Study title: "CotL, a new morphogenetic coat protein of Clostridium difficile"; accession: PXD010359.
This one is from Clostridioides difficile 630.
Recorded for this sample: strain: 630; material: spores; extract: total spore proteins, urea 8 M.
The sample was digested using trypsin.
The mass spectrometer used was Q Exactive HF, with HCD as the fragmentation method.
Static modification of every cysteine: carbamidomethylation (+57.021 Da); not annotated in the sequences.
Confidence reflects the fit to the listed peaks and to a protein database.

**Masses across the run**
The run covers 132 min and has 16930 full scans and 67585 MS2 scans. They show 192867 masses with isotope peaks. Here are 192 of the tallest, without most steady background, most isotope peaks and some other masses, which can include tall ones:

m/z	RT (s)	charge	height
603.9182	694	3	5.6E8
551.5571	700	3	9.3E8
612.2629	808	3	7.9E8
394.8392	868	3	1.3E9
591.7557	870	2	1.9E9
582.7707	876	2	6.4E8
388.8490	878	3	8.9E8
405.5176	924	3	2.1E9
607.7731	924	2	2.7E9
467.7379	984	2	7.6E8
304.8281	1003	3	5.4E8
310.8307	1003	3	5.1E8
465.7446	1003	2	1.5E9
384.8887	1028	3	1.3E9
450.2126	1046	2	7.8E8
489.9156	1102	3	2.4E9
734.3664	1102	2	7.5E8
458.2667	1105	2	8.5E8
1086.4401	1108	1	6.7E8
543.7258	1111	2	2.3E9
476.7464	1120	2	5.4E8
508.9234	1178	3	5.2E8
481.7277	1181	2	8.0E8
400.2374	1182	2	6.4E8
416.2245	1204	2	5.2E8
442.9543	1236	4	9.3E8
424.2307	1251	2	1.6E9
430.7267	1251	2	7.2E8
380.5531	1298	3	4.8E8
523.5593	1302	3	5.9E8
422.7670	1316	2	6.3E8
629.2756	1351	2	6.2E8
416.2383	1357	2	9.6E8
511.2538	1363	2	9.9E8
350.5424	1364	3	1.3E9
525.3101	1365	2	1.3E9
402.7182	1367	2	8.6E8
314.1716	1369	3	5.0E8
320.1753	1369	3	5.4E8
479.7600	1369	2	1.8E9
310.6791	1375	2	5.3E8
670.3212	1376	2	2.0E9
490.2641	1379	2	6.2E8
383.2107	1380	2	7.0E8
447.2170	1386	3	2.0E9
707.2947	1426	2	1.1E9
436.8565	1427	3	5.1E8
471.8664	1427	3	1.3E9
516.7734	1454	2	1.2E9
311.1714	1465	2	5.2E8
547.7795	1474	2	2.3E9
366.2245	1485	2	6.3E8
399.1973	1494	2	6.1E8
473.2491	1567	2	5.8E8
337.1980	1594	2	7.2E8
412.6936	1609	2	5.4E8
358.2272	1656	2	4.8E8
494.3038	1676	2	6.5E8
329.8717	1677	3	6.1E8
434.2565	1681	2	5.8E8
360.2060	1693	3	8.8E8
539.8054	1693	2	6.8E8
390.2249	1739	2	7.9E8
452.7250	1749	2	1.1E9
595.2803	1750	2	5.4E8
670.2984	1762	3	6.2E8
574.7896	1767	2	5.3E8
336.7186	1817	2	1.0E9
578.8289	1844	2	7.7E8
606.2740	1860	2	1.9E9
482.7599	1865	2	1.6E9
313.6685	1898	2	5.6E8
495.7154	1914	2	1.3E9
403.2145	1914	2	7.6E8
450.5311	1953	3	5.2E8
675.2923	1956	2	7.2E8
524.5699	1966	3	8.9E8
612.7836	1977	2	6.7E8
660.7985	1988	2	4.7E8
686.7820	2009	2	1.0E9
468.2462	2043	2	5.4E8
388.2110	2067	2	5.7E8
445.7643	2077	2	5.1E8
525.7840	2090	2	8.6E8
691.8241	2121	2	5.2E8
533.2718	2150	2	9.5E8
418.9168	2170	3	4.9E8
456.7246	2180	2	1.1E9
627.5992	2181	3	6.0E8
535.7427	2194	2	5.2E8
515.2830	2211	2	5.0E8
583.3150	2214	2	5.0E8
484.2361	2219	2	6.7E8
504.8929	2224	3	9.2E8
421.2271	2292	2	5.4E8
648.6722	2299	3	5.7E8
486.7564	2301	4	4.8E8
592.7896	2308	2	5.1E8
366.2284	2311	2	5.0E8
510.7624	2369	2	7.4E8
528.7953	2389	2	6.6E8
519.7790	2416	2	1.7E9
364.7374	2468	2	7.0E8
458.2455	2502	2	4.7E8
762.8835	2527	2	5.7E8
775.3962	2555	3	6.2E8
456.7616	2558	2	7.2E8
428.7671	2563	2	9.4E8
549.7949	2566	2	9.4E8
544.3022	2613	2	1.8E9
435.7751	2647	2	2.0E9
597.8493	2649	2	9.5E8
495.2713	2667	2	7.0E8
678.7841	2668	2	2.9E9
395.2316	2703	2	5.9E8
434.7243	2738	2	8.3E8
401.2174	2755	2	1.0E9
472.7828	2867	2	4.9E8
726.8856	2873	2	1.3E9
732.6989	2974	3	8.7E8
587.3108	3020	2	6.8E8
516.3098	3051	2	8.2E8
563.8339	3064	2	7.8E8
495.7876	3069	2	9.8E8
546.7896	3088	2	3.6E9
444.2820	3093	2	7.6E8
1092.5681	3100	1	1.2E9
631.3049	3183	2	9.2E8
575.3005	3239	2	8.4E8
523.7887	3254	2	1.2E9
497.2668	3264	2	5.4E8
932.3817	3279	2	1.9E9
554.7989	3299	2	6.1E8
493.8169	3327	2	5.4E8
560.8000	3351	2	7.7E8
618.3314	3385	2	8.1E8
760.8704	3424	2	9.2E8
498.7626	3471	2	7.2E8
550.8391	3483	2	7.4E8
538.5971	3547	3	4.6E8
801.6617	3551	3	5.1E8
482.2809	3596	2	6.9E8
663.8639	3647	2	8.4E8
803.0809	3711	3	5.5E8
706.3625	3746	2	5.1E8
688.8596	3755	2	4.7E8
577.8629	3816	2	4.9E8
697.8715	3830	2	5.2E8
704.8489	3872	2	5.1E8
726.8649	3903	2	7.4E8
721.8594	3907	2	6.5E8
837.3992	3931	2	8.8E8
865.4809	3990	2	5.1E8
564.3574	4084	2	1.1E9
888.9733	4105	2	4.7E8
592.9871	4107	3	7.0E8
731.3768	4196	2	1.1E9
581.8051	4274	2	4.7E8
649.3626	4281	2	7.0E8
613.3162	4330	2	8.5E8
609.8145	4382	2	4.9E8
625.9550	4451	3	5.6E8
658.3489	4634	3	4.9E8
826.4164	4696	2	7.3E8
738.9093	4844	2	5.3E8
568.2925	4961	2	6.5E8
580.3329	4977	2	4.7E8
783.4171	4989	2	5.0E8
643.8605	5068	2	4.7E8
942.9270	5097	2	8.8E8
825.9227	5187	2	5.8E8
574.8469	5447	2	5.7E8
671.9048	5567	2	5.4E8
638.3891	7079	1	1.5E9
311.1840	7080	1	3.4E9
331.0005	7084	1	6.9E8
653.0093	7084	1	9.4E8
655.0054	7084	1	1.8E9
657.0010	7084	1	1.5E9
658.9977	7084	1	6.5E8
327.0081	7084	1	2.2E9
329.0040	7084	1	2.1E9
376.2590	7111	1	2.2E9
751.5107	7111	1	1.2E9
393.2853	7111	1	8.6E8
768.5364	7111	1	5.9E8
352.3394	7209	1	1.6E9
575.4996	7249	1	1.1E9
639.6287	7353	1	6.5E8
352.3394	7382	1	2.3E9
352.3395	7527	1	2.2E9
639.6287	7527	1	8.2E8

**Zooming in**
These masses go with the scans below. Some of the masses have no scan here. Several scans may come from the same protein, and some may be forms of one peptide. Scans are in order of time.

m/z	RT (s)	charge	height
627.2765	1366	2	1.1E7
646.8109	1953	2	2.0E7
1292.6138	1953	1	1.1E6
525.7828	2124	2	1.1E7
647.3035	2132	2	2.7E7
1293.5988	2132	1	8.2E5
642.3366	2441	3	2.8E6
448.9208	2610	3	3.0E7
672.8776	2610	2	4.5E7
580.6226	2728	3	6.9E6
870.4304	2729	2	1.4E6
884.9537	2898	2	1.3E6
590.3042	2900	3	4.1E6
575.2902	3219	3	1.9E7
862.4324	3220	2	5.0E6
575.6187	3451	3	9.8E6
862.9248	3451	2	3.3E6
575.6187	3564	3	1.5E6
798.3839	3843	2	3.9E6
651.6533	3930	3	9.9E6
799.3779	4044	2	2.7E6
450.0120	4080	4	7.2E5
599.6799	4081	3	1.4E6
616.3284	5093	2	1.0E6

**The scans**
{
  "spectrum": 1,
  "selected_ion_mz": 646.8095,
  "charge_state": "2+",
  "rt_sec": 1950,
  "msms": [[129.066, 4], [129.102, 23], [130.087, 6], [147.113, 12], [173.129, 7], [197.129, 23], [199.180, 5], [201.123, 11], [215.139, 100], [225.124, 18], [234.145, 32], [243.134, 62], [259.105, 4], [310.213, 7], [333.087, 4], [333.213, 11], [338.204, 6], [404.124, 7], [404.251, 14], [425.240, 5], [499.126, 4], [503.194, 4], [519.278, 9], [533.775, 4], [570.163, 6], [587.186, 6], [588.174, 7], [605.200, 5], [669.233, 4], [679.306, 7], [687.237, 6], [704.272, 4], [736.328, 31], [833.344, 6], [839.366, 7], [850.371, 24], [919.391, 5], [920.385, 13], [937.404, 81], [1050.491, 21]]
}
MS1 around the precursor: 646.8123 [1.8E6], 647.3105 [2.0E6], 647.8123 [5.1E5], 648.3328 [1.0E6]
Best candidate: ELISNGCDAVSK
Probability correct: 0.99
Labelled peaks:
* 129.102 = y1-H2O
* 130.087 = y1-NH3
* 147.113 = y1
* 173.129 = internal-IS-CO
* 201.123 = internal-IS
* 215.139 = a2
* 225.124 = b2-H2O
* 234.145 = y2
* 243.134 = b2
* 259.105 = internal-SNG
* 333.087 = internal-GCD
* 333.213 = y3
* 338.204 = b3-H2O
* 404.124 = internal-GCDA
* 404.251 = y4
* 425.240 = b4-H2O
* 519.278 = y5
* 679.306 = y6
* 736.328 = y7
* 833.344 = y8-NH3
* 850.371 = y8
* 919.391 = y9-H2O
* 920.385 = y9-NH3
* 937.404 = y9
* 1050.491 = y10

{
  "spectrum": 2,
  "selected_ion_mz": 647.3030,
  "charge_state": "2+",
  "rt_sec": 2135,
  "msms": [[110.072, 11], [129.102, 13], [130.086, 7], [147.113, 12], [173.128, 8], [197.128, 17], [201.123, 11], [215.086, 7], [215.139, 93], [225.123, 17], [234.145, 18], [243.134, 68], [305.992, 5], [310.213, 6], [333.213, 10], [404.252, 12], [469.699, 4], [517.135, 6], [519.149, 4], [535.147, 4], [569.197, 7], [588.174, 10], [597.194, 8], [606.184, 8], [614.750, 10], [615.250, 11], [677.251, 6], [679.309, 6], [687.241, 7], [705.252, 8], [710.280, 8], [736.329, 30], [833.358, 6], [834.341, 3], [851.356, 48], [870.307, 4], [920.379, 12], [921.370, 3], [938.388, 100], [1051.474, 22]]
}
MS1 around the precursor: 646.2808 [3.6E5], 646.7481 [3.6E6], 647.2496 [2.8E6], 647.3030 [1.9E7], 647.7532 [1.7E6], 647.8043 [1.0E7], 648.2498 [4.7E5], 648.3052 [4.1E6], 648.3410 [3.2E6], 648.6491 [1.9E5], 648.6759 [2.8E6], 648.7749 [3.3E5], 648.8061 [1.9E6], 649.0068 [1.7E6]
Compared with scan 1, the neutral mass is about 0.99 Da heavier. Recurring here: scan 1's b2, y1, y2, y3, y4, y6 and y7. Moved by the same mass: scan 1's y8 to 851.356, y9 to 938.388, y10 to 1051.474.
Best candidate: ELISN[Deamidated]GCDAVSK
Probability correct: 0.99
Labelled peaks:
* 129.102 = y1-H2O
* 130.086 = y1-NH3
* 147.113 = y1
* 173.128 = internal-IS-CO
* 201.123 = internal-IS
* 215.139 = a2
* 225.123 = b2-H2O
* 234.145 = y2
* 243.134 = b2
* 333.213 = y3
* 404.252 = y4
* 469.699 = y9^2
* 679.309 = y6
* 736.329 = y7
* 851.356 = y8
* 920.379 = y9-H2O
* 921.370 = y9-NH3
* 938.388 = y9
* 1051.474 = y10

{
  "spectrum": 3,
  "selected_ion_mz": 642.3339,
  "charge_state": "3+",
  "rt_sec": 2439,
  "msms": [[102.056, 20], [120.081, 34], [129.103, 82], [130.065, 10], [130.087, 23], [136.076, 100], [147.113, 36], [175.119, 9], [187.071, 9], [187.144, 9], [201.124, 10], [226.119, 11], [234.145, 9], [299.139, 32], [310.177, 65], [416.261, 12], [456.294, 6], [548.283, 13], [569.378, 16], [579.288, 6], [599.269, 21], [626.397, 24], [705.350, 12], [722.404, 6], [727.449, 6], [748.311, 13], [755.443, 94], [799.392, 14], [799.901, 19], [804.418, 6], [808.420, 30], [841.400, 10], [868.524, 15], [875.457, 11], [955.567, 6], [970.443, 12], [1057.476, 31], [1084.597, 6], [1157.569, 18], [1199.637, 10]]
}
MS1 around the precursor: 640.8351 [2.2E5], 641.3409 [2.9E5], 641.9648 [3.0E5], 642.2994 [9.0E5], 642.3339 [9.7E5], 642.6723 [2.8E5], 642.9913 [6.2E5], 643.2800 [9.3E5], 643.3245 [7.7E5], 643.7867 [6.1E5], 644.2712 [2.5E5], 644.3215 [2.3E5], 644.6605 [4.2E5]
Best candidate: RLVSLGEISENKSSDYK
Probability correct: 0.90
Labelled peaks:
* 102.056 = imm. E
* 129.103 = y1-H2O
* 130.087 = y1-NH3
* 136.076 = imm. Y
* 147.113 = y1
* 187.071 = internal-GE
* 201.124 = internal-SL
* 310.177 = y2
* 456.294 = b4
* 569.378 = b5
* 599.269 = y5
* 626.397 = b6
* 727.449 = a7
* 755.443 = b7
* 799.901 = b15-NH3^2
* 808.420 = b15^2
* 841.400 = y7
* 868.524 = b8
* 955.567 = b9
* 970.443 = y8
* 1057.476 = y9
* 1084.597 = b10

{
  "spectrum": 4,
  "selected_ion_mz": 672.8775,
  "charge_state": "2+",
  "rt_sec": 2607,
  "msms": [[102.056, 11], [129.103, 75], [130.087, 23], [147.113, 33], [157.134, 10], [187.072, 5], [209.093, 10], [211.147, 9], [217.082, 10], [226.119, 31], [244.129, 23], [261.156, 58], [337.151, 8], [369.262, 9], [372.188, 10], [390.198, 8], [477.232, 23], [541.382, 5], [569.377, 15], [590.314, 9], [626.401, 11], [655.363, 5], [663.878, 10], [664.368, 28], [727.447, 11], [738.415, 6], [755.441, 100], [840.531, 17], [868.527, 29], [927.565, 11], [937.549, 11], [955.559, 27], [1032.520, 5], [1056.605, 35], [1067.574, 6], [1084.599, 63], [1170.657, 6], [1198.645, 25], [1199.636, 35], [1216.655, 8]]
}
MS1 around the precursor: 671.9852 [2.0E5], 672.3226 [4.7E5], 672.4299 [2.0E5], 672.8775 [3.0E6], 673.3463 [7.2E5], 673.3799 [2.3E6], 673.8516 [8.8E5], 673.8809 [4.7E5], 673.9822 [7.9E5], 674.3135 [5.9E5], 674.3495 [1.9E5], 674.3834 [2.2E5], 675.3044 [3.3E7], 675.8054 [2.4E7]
Against scan 3, this peptide measures about 580.24 Da lighter. Recurring here: scan 3's b5, b6, b7, b8, b9, b10 and y1. Shifted by that mass: that scan's y7 to 261.156 (y2 here), y8 to 390.198 (y3 here), y9 to 477.232 (y4 here).
Best candidate: RLVSLGEISENK
Probability correct: 0.99
Labelled peaks:
* 102.056 = imm. E
* 129.103 = y1-H2O
* 130.087 = y1-NH3
* 147.113 = y1
* 187.072 = internal-GE
* 217.082 = internal-SE
* 244.129 = y2-NH3
* 261.156 = y2
* 369.262 = b3
* 372.188 = y3-H2O
* 390.198 = y3
* 477.232 = y4
* 541.382 = a5
* 569.377 = b5
* 590.314 = y5
* 626.401 = b6
* 663.878 = prec-H2O^2
* 664.368 = prec-NH3^2
* 727.447 = a7
* 738.415 = b7-NH3
* 755.441 = b7
* 840.531 = a8
* 868.527 = b8
* 927.565 = a9
* 937.549 = b9-H2O
* 955.559 = b9
* 1056.605 = a10
* 1067.574 = b10-NH3
* 1084.599 = b10
* 1170.657 = a11
* 1198.645 = b11

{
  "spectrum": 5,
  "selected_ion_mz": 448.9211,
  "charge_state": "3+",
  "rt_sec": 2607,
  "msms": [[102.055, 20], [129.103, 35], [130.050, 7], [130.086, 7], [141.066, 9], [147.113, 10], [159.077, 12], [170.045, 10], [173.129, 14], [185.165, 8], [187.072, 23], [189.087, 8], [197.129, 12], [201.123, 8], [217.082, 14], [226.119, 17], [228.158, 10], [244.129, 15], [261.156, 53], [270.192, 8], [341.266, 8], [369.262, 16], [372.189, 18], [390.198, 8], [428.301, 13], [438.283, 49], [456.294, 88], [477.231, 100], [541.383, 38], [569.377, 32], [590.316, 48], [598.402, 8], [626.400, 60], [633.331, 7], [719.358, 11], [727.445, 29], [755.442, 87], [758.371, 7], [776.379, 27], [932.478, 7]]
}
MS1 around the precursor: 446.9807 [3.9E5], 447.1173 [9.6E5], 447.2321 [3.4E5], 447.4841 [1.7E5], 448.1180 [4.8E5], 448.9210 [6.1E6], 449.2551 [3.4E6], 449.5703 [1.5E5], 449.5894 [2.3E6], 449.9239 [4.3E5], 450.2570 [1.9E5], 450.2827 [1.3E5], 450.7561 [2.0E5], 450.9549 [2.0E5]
Same neutral mass as scan 4, in a different charge state and at about the same time. Shared peaks include that scan's b5, b6, b7, y1, y2, y3, y4 and y5.
Best candidate: RLVSLGEISENK
Probability correct: 0.99
Labelled peaks:
* 102.055 = imm. E
* 129.103 = y1-H2O
* 130.086 = y1-NH3
* 147.113 = y1
* 159.077 = internal-GE-CO
* 173.129 = internal-SL-CO
* 187.072 = internal-GE
* 189.087 = internal-SE-CO
* 201.123 = internal-SL
* 217.082 = internal-SE
* 244.129 = y2-NH3
* 261.156 = y2
* 270.192 = b2
* 341.266 = a3
* 369.262 = b3
* 372.189 = y3-H2O
* 390.198 = y3
* 428.301 = a4
* 438.283 = b4-H2O
* 456.294 = b4
* 477.231 = y4
* 541.383 = a5
* 569.377 = b5
* 590.316 = y5
* 598.402 = a6
* 626.400 = b6
* 719.358 = y6
* 727.445 = a7
* 755.442 = b7
* 758.371 = y7-H2O
* 776.379 = y7

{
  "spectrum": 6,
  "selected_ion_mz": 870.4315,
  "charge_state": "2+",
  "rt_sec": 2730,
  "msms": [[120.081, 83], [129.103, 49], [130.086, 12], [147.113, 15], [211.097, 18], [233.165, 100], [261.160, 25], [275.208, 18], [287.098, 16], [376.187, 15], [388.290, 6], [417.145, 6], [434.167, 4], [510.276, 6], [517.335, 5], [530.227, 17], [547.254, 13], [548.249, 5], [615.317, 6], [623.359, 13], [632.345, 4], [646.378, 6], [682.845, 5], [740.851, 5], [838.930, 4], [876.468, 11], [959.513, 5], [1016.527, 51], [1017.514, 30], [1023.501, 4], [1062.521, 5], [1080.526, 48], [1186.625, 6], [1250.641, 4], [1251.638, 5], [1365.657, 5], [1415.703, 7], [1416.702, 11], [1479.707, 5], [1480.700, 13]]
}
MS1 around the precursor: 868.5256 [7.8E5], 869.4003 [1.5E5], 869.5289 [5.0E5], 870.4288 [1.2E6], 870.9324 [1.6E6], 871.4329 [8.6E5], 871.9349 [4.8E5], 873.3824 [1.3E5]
Best candidate: FIDNGIGM[Oxidation]TEEEIKK
Probability correct: 0.99
Labelled peaks:
* 120.081 = imm. F
* 129.103 = y1-H2O
* 130.086 = y1-NH3
* 147.113 = y1
* 233.165 = a2
* 261.160 = b2
* 275.208 = y2
* 287.098 = internal-DNG
* 376.187 = b3
* 388.290 = y3
* 517.335 = y4
* 530.227 = b5-NH3
* 547.254 = b5
* 646.378 = y5
* 682.845 = y12^2
* 876.468 = y7
* 1016.527 = y9-CH4SO
* 1023.501 = y8
* 1062.521 = y9-H2O
* 1080.526 = y9
* 1250.641 = y11
* 1251.638 = y11 M+1
* 1415.703 = y13-CH4SO
* 1416.702 = y13-CH4SO M+1
* 1479.707 = y13

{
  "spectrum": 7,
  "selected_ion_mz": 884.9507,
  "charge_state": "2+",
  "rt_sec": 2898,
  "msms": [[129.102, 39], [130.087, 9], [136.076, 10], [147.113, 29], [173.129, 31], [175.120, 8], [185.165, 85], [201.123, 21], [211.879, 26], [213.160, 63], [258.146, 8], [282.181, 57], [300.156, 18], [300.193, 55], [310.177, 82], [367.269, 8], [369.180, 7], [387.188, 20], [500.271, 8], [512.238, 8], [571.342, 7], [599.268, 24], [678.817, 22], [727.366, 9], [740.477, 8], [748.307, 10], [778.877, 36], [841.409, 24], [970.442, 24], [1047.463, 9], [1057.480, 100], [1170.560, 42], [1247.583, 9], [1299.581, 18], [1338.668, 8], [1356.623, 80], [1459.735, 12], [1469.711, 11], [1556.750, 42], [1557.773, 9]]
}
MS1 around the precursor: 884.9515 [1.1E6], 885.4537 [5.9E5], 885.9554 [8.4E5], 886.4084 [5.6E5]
Relative to scan 3, this peptide measures about 156.09 Da lighter. Shared peaks include scan 3's y1, y2, y5, y7, y8 and y9. Moved by the same mass: that scan's b4 to 300.193 (b3 here).
Best candidate: LVSLGEISENKSSDYK
Probability correct: 0.99
Labelled peaks:
* 129.102 = y1-H2O
* 130.087 = y1-NH3
* 136.076 = imm. Y
* 147.113 = y1
* 173.129 = internal-SL-CO
* 185.165 = a2
* 201.123 = internal-SL
* 213.160 = b2
* 258.146 = internal-SLG
* 282.181 = b3-H2O
* 300.156 = internal-LGE
* 300.193 = b3
* 310.177 = y2
* 387.188 = internal-SLGE
* 512.238 = y4
* 599.268 = y5
* 678.817 = y12^2
* 727.366 = y6
* 778.877 = y14^2
* 841.409 = y7
* 970.442 = y8
* 1057.480 = y9
* 1170.560 = y10
* 1356.623 = y12
* 1459.735 = b14
* 1469.711 = y13
* 1556.750 = y14

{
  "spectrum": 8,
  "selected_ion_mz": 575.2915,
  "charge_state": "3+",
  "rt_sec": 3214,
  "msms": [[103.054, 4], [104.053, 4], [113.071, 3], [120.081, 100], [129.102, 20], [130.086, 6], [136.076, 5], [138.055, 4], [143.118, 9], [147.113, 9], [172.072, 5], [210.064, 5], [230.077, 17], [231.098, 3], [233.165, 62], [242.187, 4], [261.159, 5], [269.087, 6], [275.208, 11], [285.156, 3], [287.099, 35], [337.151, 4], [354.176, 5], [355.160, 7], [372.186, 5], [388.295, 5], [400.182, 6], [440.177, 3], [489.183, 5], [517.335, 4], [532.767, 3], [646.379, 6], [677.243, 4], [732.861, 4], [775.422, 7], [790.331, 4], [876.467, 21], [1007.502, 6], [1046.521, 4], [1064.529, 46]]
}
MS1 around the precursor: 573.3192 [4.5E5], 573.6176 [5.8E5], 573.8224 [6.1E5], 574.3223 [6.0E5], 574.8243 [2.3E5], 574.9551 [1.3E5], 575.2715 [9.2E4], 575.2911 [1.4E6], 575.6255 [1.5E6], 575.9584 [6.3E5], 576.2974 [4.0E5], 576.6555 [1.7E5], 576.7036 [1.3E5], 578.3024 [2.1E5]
Relative to scan 6, the neutral mass is about 16.00 Da lighter. Shared peaks include scan 6's b2, y1, y2, y3, y4, y5 and y7. Shifted by that mass: scan 6's y8 to 1007.502, y9 to 1064.529.
Best candidate: FIDNGIGMTEEEIKK
Probability correct: 0.99
Labelled peaks:
* 104.053 = imm. M
* 120.081 = imm. F
* 129.102 = y1-H2O
* 130.086 = y1-NH3
* 147.113 = y1
* 172.072 = internal-NG
* 230.077 = internal-DN
* 231.098 = internal-TE
* 233.165 = a2
* 242.187 = internal-IK
* 261.159 = b2
* 275.208 = y2
* 285.156 = internal-NGI
* 287.099 = internal-DNG
* 388.295 = y3
* 400.182 = internal-IDNG
* 489.183 = internal-TEEE
* 517.335 = y4
* 532.767 = y9^2
* 646.379 = y5
* 775.422 = y6
* 876.467 = y7
* 1007.502 = y8
* 1046.521 = y9-H2O
* 1064.529 = y9

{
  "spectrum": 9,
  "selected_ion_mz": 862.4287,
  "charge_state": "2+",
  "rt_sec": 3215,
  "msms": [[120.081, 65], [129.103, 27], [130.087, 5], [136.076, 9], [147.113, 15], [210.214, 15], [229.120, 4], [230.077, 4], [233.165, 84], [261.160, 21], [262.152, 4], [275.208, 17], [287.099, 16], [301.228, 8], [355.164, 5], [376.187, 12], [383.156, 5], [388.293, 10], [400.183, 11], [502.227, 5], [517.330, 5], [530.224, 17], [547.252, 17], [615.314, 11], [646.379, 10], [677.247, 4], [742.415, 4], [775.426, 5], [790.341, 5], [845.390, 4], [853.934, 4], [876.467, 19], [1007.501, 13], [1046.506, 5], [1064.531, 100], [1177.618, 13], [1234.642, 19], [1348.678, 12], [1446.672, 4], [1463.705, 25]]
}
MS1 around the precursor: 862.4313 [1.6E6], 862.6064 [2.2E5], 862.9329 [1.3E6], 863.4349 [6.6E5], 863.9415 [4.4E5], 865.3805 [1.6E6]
The same neutral mass as scan 8, at another charge and at about the same time. The peaks in common include scan 8's y2, y3, y4, y5, y6, y7, y8 and y9.
Best candidate: FIDNGIGMTEEEIKK
Probability correct: 0.99
Labelled peaks:
* 120.081 = imm. F
* 129.103 = y1-H2O
* 130.087 = y1-NH3
* 147.113 = y1
* 229.120 = internal-ID
* 230.077 = internal-DN
* 233.165 = a2
* 261.160 = b2
* 275.208 = y2
* 287.099 = internal-DNG
* 376.187 = b3
* 388.293 = y3
* 400.183 = internal-IDNG
* 517.330 = y4
* 530.224 = b5-NH3
* 547.252 = b5
* 646.379 = y5
* 775.426 = y6
* 876.467 = y7
* 1007.501 = y8
* 1064.531 = y9
* 1177.618 = y10
* 1234.642 = y11
* 1348.678 = y12
* 1446.672 = y13-NH3
* 1463.705 = y13

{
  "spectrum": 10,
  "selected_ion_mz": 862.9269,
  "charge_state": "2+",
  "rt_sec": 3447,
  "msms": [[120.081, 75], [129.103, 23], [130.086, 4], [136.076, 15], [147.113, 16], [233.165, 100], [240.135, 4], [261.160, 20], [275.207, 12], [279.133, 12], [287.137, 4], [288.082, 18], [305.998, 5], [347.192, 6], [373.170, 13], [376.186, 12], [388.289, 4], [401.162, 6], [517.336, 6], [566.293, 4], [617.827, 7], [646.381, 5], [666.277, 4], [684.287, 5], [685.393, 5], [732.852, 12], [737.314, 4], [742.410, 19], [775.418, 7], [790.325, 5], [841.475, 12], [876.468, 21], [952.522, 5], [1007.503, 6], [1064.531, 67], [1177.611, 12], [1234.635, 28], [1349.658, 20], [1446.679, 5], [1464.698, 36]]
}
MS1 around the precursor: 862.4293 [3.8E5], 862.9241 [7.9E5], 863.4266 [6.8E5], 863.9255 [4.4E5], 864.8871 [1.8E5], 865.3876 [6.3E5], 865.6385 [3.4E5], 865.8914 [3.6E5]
Compared with scan 8, this peptide measures about 0.99 Da heavier. Recurring here: that scan's y2, y3, y4, y5, y6, y7, y8 and y9.
Best candidate: FIDN[Deamidated]GIGMTEEEIKK
Probability correct: 0.90
Labelled peaks:
* 120.081 = imm. F
* 129.103 = y1-H2O
* 130.086 = y1-NH3
* 147.113 = y1
* 233.165 = a2
* 261.160 = b2
* 275.207 = y2
* 288.082 = internal-DN[Deamidated]G
* 376.186 = b3
* 388.289 = y3
* 517.336 = y4
* 617.827 = y11^2
* 646.381 = y5
* 732.852 = y13^2
* 775.418 = y6
* 876.468 = y7
* 1007.503 = y8
* 1064.531 = y9
* 1177.611 = y10
* 1234.635 = y11
* 1349.658 = y12
* 1446.679 = y13-H2O
* 1464.698 = y13

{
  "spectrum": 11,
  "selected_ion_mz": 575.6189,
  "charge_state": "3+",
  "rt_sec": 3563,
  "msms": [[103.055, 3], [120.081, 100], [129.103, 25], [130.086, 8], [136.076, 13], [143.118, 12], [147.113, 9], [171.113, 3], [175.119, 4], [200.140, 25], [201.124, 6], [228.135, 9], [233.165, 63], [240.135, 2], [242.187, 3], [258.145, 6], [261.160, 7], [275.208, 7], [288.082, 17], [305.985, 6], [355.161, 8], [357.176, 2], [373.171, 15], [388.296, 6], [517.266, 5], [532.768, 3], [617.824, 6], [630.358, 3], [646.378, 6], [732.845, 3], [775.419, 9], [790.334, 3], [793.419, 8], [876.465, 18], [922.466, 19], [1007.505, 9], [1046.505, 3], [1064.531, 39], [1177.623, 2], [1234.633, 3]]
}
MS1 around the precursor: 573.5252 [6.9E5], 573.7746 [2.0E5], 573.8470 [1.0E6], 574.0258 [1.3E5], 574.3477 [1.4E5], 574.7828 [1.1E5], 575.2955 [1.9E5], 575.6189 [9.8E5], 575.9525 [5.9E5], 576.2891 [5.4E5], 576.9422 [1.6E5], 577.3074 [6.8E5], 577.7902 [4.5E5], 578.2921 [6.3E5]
The same neutral mass as scan 10, at another charge, but 2 min later. The peaks in common include that scan's y6, y7, y8, y9, y10, y11, y11^2 and y13^2.
Best candidate: FIDN[Deamidated]GIGMTEEEIKK
Probability correct: 0.95
Labelled peaks:
* 120.081 = imm. F
* 129.103 = y1-H2O
* 130.086 = y1-NH3
* 143.118 = internal-GI-CO
* 147.113 = y1
* 171.113 = internal-GI
* 228.135 = internal-GIG
* 233.165 = a2
* 242.187 = internal-IK
* 261.160 = b2
* 275.208 = y2
* 288.082 = internal-DN[Deamidated]G
* 388.296 = y3
* 532.768 = y9^2
* 617.824 = y11^2
* 646.378 = y5
* 732.845 = y13^2
* 775.419 = y6
* 876.465 = y7
* 1007.505 = y8
* 1064.531 = y9
* 1177.623 = y10
* 1234.633 = y11

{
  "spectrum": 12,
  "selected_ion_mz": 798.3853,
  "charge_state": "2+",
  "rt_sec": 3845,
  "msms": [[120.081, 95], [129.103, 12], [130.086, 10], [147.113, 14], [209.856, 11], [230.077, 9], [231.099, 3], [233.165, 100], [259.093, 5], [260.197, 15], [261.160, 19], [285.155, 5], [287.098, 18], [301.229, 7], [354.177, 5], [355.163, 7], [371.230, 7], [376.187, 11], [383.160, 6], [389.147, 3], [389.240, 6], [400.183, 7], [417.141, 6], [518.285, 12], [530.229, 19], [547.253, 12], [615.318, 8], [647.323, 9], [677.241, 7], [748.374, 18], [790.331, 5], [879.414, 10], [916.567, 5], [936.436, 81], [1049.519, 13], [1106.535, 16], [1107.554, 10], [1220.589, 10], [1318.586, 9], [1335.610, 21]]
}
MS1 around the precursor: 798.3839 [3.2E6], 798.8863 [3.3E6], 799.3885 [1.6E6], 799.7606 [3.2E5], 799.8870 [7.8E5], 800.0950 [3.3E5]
Against scan 9, the neutral mass is about 128.09 Da lighter. The peaks in common include that scan's b2, b3, b5 and y1. Moved by the same mass: that scan's y4 to 389.240 (y3 here), y5 to 518.285 (y4 here), y7 to 748.374 (y6 here), y8 to 879.414 (y7 here), y9 to 936.436 (y8 here).
Best candidate: FIDNGIGMTEEEIK
Probability correct: 0.99
Labelled peaks:
* 120.081 = imm. F
* 129.103 = y1-H2O
* 130.086 = y1-NH3
* 147.113 = y1
* 230.077 = internal-DN
* 231.099 = internal-TE
* 233.165 = a2
* 259.093 = internal-EE
* 260.197 = y2
* 261.160 = b2
* 285.155 = internal-NGI
* 287.098 = internal-DNG
* 371.230 = y3-H2O
* 376.187 = b3
* 389.240 = y3
* 400.183 = internal-IDNG
* 518.285 = y4
* 530.229 = b5-NH3
* 547.253 = b5
* 647.323 = y5
* 748.374 = y6
* 879.414 = y7
* 936.436 = y8
* 1049.519 = y9
* 1106.535 = y10
* 1220.589 = y11
* 1335.610 = y12

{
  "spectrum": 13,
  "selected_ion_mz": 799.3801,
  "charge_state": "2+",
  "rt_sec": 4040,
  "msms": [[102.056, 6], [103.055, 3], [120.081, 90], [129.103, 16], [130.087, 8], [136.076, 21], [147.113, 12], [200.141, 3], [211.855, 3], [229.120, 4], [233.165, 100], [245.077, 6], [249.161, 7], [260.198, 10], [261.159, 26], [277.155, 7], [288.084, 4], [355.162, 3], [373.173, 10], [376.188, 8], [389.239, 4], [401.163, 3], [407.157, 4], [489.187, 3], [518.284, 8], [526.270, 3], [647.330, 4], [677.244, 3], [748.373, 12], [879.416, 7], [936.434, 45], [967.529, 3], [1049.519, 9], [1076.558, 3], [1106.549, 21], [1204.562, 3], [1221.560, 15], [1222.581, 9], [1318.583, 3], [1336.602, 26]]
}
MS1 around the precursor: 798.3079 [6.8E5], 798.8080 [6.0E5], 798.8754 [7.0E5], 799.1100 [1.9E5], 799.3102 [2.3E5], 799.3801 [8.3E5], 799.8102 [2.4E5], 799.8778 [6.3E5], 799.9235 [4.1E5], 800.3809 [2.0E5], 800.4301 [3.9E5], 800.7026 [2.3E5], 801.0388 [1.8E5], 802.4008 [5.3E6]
Best candidate: FIDN[Deamidated]GIGMTEEEIK at M+1
Probability correct: 0.90
Labelled peaks:
* 102.056 = imm. E
* 120.081 = imm. F
* 129.103 = y1-H2O
* 130.087 = y1-NH3
* 147.113 = y1
* 229.120 = internal-ID
* 233.165 = a2
* 260.198 = y2
* 261.159 = b2
* 288.084 = internal-DN[Deamidated]G
* 376.188 = b3
* 389.239 = y3
* 489.187 = internal-TEEE
* 518.284 = y4
* 647.330 = y5
* 748.373 = y6
* 879.416 = y7
* 936.434 = y8
* 1049.519 = y9
* 1106.549 = y10
* 1204.562 = y11-NH3
* 1221.560 = y11
* 1318.583 = y12-H2O
* 1336.602 = y12

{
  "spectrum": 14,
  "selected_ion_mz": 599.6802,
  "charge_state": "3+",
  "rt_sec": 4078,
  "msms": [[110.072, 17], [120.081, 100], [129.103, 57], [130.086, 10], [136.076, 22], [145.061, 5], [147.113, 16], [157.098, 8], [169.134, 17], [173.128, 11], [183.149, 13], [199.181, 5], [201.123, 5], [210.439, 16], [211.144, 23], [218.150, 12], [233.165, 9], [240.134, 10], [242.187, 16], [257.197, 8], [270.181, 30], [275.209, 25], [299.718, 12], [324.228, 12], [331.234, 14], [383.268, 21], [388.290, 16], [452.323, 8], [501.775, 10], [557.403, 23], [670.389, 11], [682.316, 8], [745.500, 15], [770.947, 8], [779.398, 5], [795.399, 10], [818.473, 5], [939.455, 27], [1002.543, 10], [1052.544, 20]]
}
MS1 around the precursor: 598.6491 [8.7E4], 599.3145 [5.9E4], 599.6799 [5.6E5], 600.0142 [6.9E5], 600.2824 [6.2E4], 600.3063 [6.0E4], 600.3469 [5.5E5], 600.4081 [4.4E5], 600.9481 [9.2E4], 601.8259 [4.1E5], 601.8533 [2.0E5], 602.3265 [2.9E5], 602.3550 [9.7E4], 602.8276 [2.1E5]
Best candidate: GSISIHTENIFPIIKK
Probability correct: 0.99
Labelled peaks:
* 110.072 = imm. H
* 120.081 = imm. F
* 129.103 = y1-H2O
* 130.086 = y1-NH3
* 145.061 = b2
* 147.113 = y1
* 173.128 = internal-SI-CO
* 183.149 = internal-PI-CO
* 201.123 = internal-SI
* 211.144 = internal-PI
* 240.134 = b3-H2O
* 242.187 = internal-IK
* 257.197 = y2-H2O
* 275.209 = y2
* 299.718 = y5^2
* 324.228 = internal-PII
* 388.290 = y3
* 452.323 = internal-PIIK
* 670.389 = y11^2
* 745.500 = y6
* 818.473 = y14-NH3^2
* 939.455 = b9
* 1052.544 = b10

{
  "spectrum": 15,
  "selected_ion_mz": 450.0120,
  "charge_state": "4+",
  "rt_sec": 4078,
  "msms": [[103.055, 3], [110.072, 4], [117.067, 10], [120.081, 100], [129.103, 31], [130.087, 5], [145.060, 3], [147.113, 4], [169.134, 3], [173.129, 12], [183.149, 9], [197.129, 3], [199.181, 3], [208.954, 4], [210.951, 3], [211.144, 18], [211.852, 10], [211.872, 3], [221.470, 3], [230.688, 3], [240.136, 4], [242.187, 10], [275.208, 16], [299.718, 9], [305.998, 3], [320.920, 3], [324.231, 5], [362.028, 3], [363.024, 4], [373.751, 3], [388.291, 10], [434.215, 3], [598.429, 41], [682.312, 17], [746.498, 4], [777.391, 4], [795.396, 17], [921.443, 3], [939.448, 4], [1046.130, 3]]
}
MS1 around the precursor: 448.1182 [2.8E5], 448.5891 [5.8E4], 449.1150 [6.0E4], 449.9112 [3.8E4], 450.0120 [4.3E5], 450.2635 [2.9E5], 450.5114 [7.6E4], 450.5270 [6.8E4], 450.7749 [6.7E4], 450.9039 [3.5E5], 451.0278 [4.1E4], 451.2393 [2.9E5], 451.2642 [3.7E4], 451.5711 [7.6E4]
Same neutral mass as scan 14, at another charge and at about the same time. Shared peaks include that scan's b2, b9, y1, y2, y3 and y5^2.
Best candidate: GSISIHTENIFPIIKK
Probability correct: 0.90
Labelled peaks:
* 110.072 = imm. H
* 117.067 = a2
* 120.081 = imm. F
* 129.103 = y1-H2O
* 130.087 = y1-NH3
* 145.060 = b2
* 147.113 = y1
* 183.149 = internal-PI-CO
* 211.144 = internal-PI
* 240.136 = b3-H2O
* 242.187 = internal-IK
* 275.208 = y2
* 299.718 = y5^2
* 388.291 = y3
* 598.429 = y5
* 921.443 = b9-H2O
* 939.448 = b9

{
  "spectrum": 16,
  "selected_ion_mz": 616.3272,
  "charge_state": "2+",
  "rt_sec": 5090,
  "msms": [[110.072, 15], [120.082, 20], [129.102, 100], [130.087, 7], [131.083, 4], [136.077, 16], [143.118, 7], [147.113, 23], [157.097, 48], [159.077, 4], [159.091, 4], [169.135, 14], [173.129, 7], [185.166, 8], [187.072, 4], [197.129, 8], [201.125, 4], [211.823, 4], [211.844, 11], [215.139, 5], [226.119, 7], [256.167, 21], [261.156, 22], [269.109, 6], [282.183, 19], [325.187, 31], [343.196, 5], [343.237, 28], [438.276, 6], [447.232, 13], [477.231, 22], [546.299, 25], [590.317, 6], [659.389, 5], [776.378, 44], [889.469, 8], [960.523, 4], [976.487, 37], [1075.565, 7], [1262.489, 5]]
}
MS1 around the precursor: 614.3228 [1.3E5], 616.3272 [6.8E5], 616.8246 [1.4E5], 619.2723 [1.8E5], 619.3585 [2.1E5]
Against scan 4, this peptide measures about 113.10 Da lighter. Recurring here: that scan's y1, y2, y4 and y5. Moved by the same mass: that scan's b3 to 256.167 (b2 here).
Best candidate: [Carbamyl]-LVSLGEISENK
Probability correct: 0.85
Close rivals: something else - 0.15
Labelled peaks:
* 129.102 = a1
* 130.087 = y1-NH3
* 147.113 = y1
* 157.097 = b1
* 159.077 = internal-GE-CO
* 173.129 = internal-SL-CO
* 187.072 = internal-GE
* 201.125 = internal-SL
* 256.167 = b2
* 261.156 = y2
* 325.187 = b3-H2O
* 343.196 = b3
* 438.276 = b4-H2O
* 477.231 = y4
* 590.317 = y5
* 776.378 = y7
* 889.469 = y8
* 976.487 = y9
* 1075.565 = y10

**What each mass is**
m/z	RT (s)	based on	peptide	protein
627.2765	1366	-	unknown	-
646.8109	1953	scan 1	ELISNGCDAVSK	htpG
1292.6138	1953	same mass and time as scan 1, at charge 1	ELISNGCDAVSK	htpG
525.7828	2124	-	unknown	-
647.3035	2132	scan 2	ELISN[Deamidated]GCDAVSK	htpG
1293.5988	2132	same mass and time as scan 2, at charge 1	ELISN[Deamidated]GCDAVSK	htpG
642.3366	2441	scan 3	RLVSLGEISENKSSDYK	htpG
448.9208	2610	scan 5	RLVSLGEISENK	htpG
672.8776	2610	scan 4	RLVSLGEISENK	htpG
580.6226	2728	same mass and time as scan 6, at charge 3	FIDNGIGM[Oxidation]TEEEIKK	htpG
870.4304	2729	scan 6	FIDNGIGM[Oxidation]TEEEIKK	htpG
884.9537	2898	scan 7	LVSLGEISENKSSDYK	htpG
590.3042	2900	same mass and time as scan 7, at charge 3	LVSLGEISENKSSDYK	htpG
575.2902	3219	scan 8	FIDNGIGMTEEEIKK	htpG
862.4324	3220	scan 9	FIDNGIGMTEEEIKK	htpG
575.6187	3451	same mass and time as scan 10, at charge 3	FIDN[Deamidated]GIGMTEEEIKK	htpG
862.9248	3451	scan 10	FIDN[Deamidated]GIGMTEEEIKK	htpG
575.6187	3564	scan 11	FIDN[Deamidated]GIGMTEEEIKK	htpG
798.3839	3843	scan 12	FIDNGIGMTEEEIK	htpG
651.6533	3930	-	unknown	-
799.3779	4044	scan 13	FIDN[Deamidated]GIGMTEEEIK at M+1	htpG
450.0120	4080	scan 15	GSISIHTENIFPIIKK	htpG
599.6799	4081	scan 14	GSISIHTENIFPIIKK	htpG
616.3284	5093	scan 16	[Carbamyl]-LVSLGEISENK	htpG

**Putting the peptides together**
- Scans 1, 2, 3, 4, 5, 6, 7, 8, 9, 10, 11, 12, 13, 14, 15 and 16: 8 peptides of Heat shock protein 90 (Heat shock protein HtpG)(High temperature protein G) (htpG, Q18D10). These scans cover residues 6-21, 33-44, 47-63 and 77-91 of its 645 residues.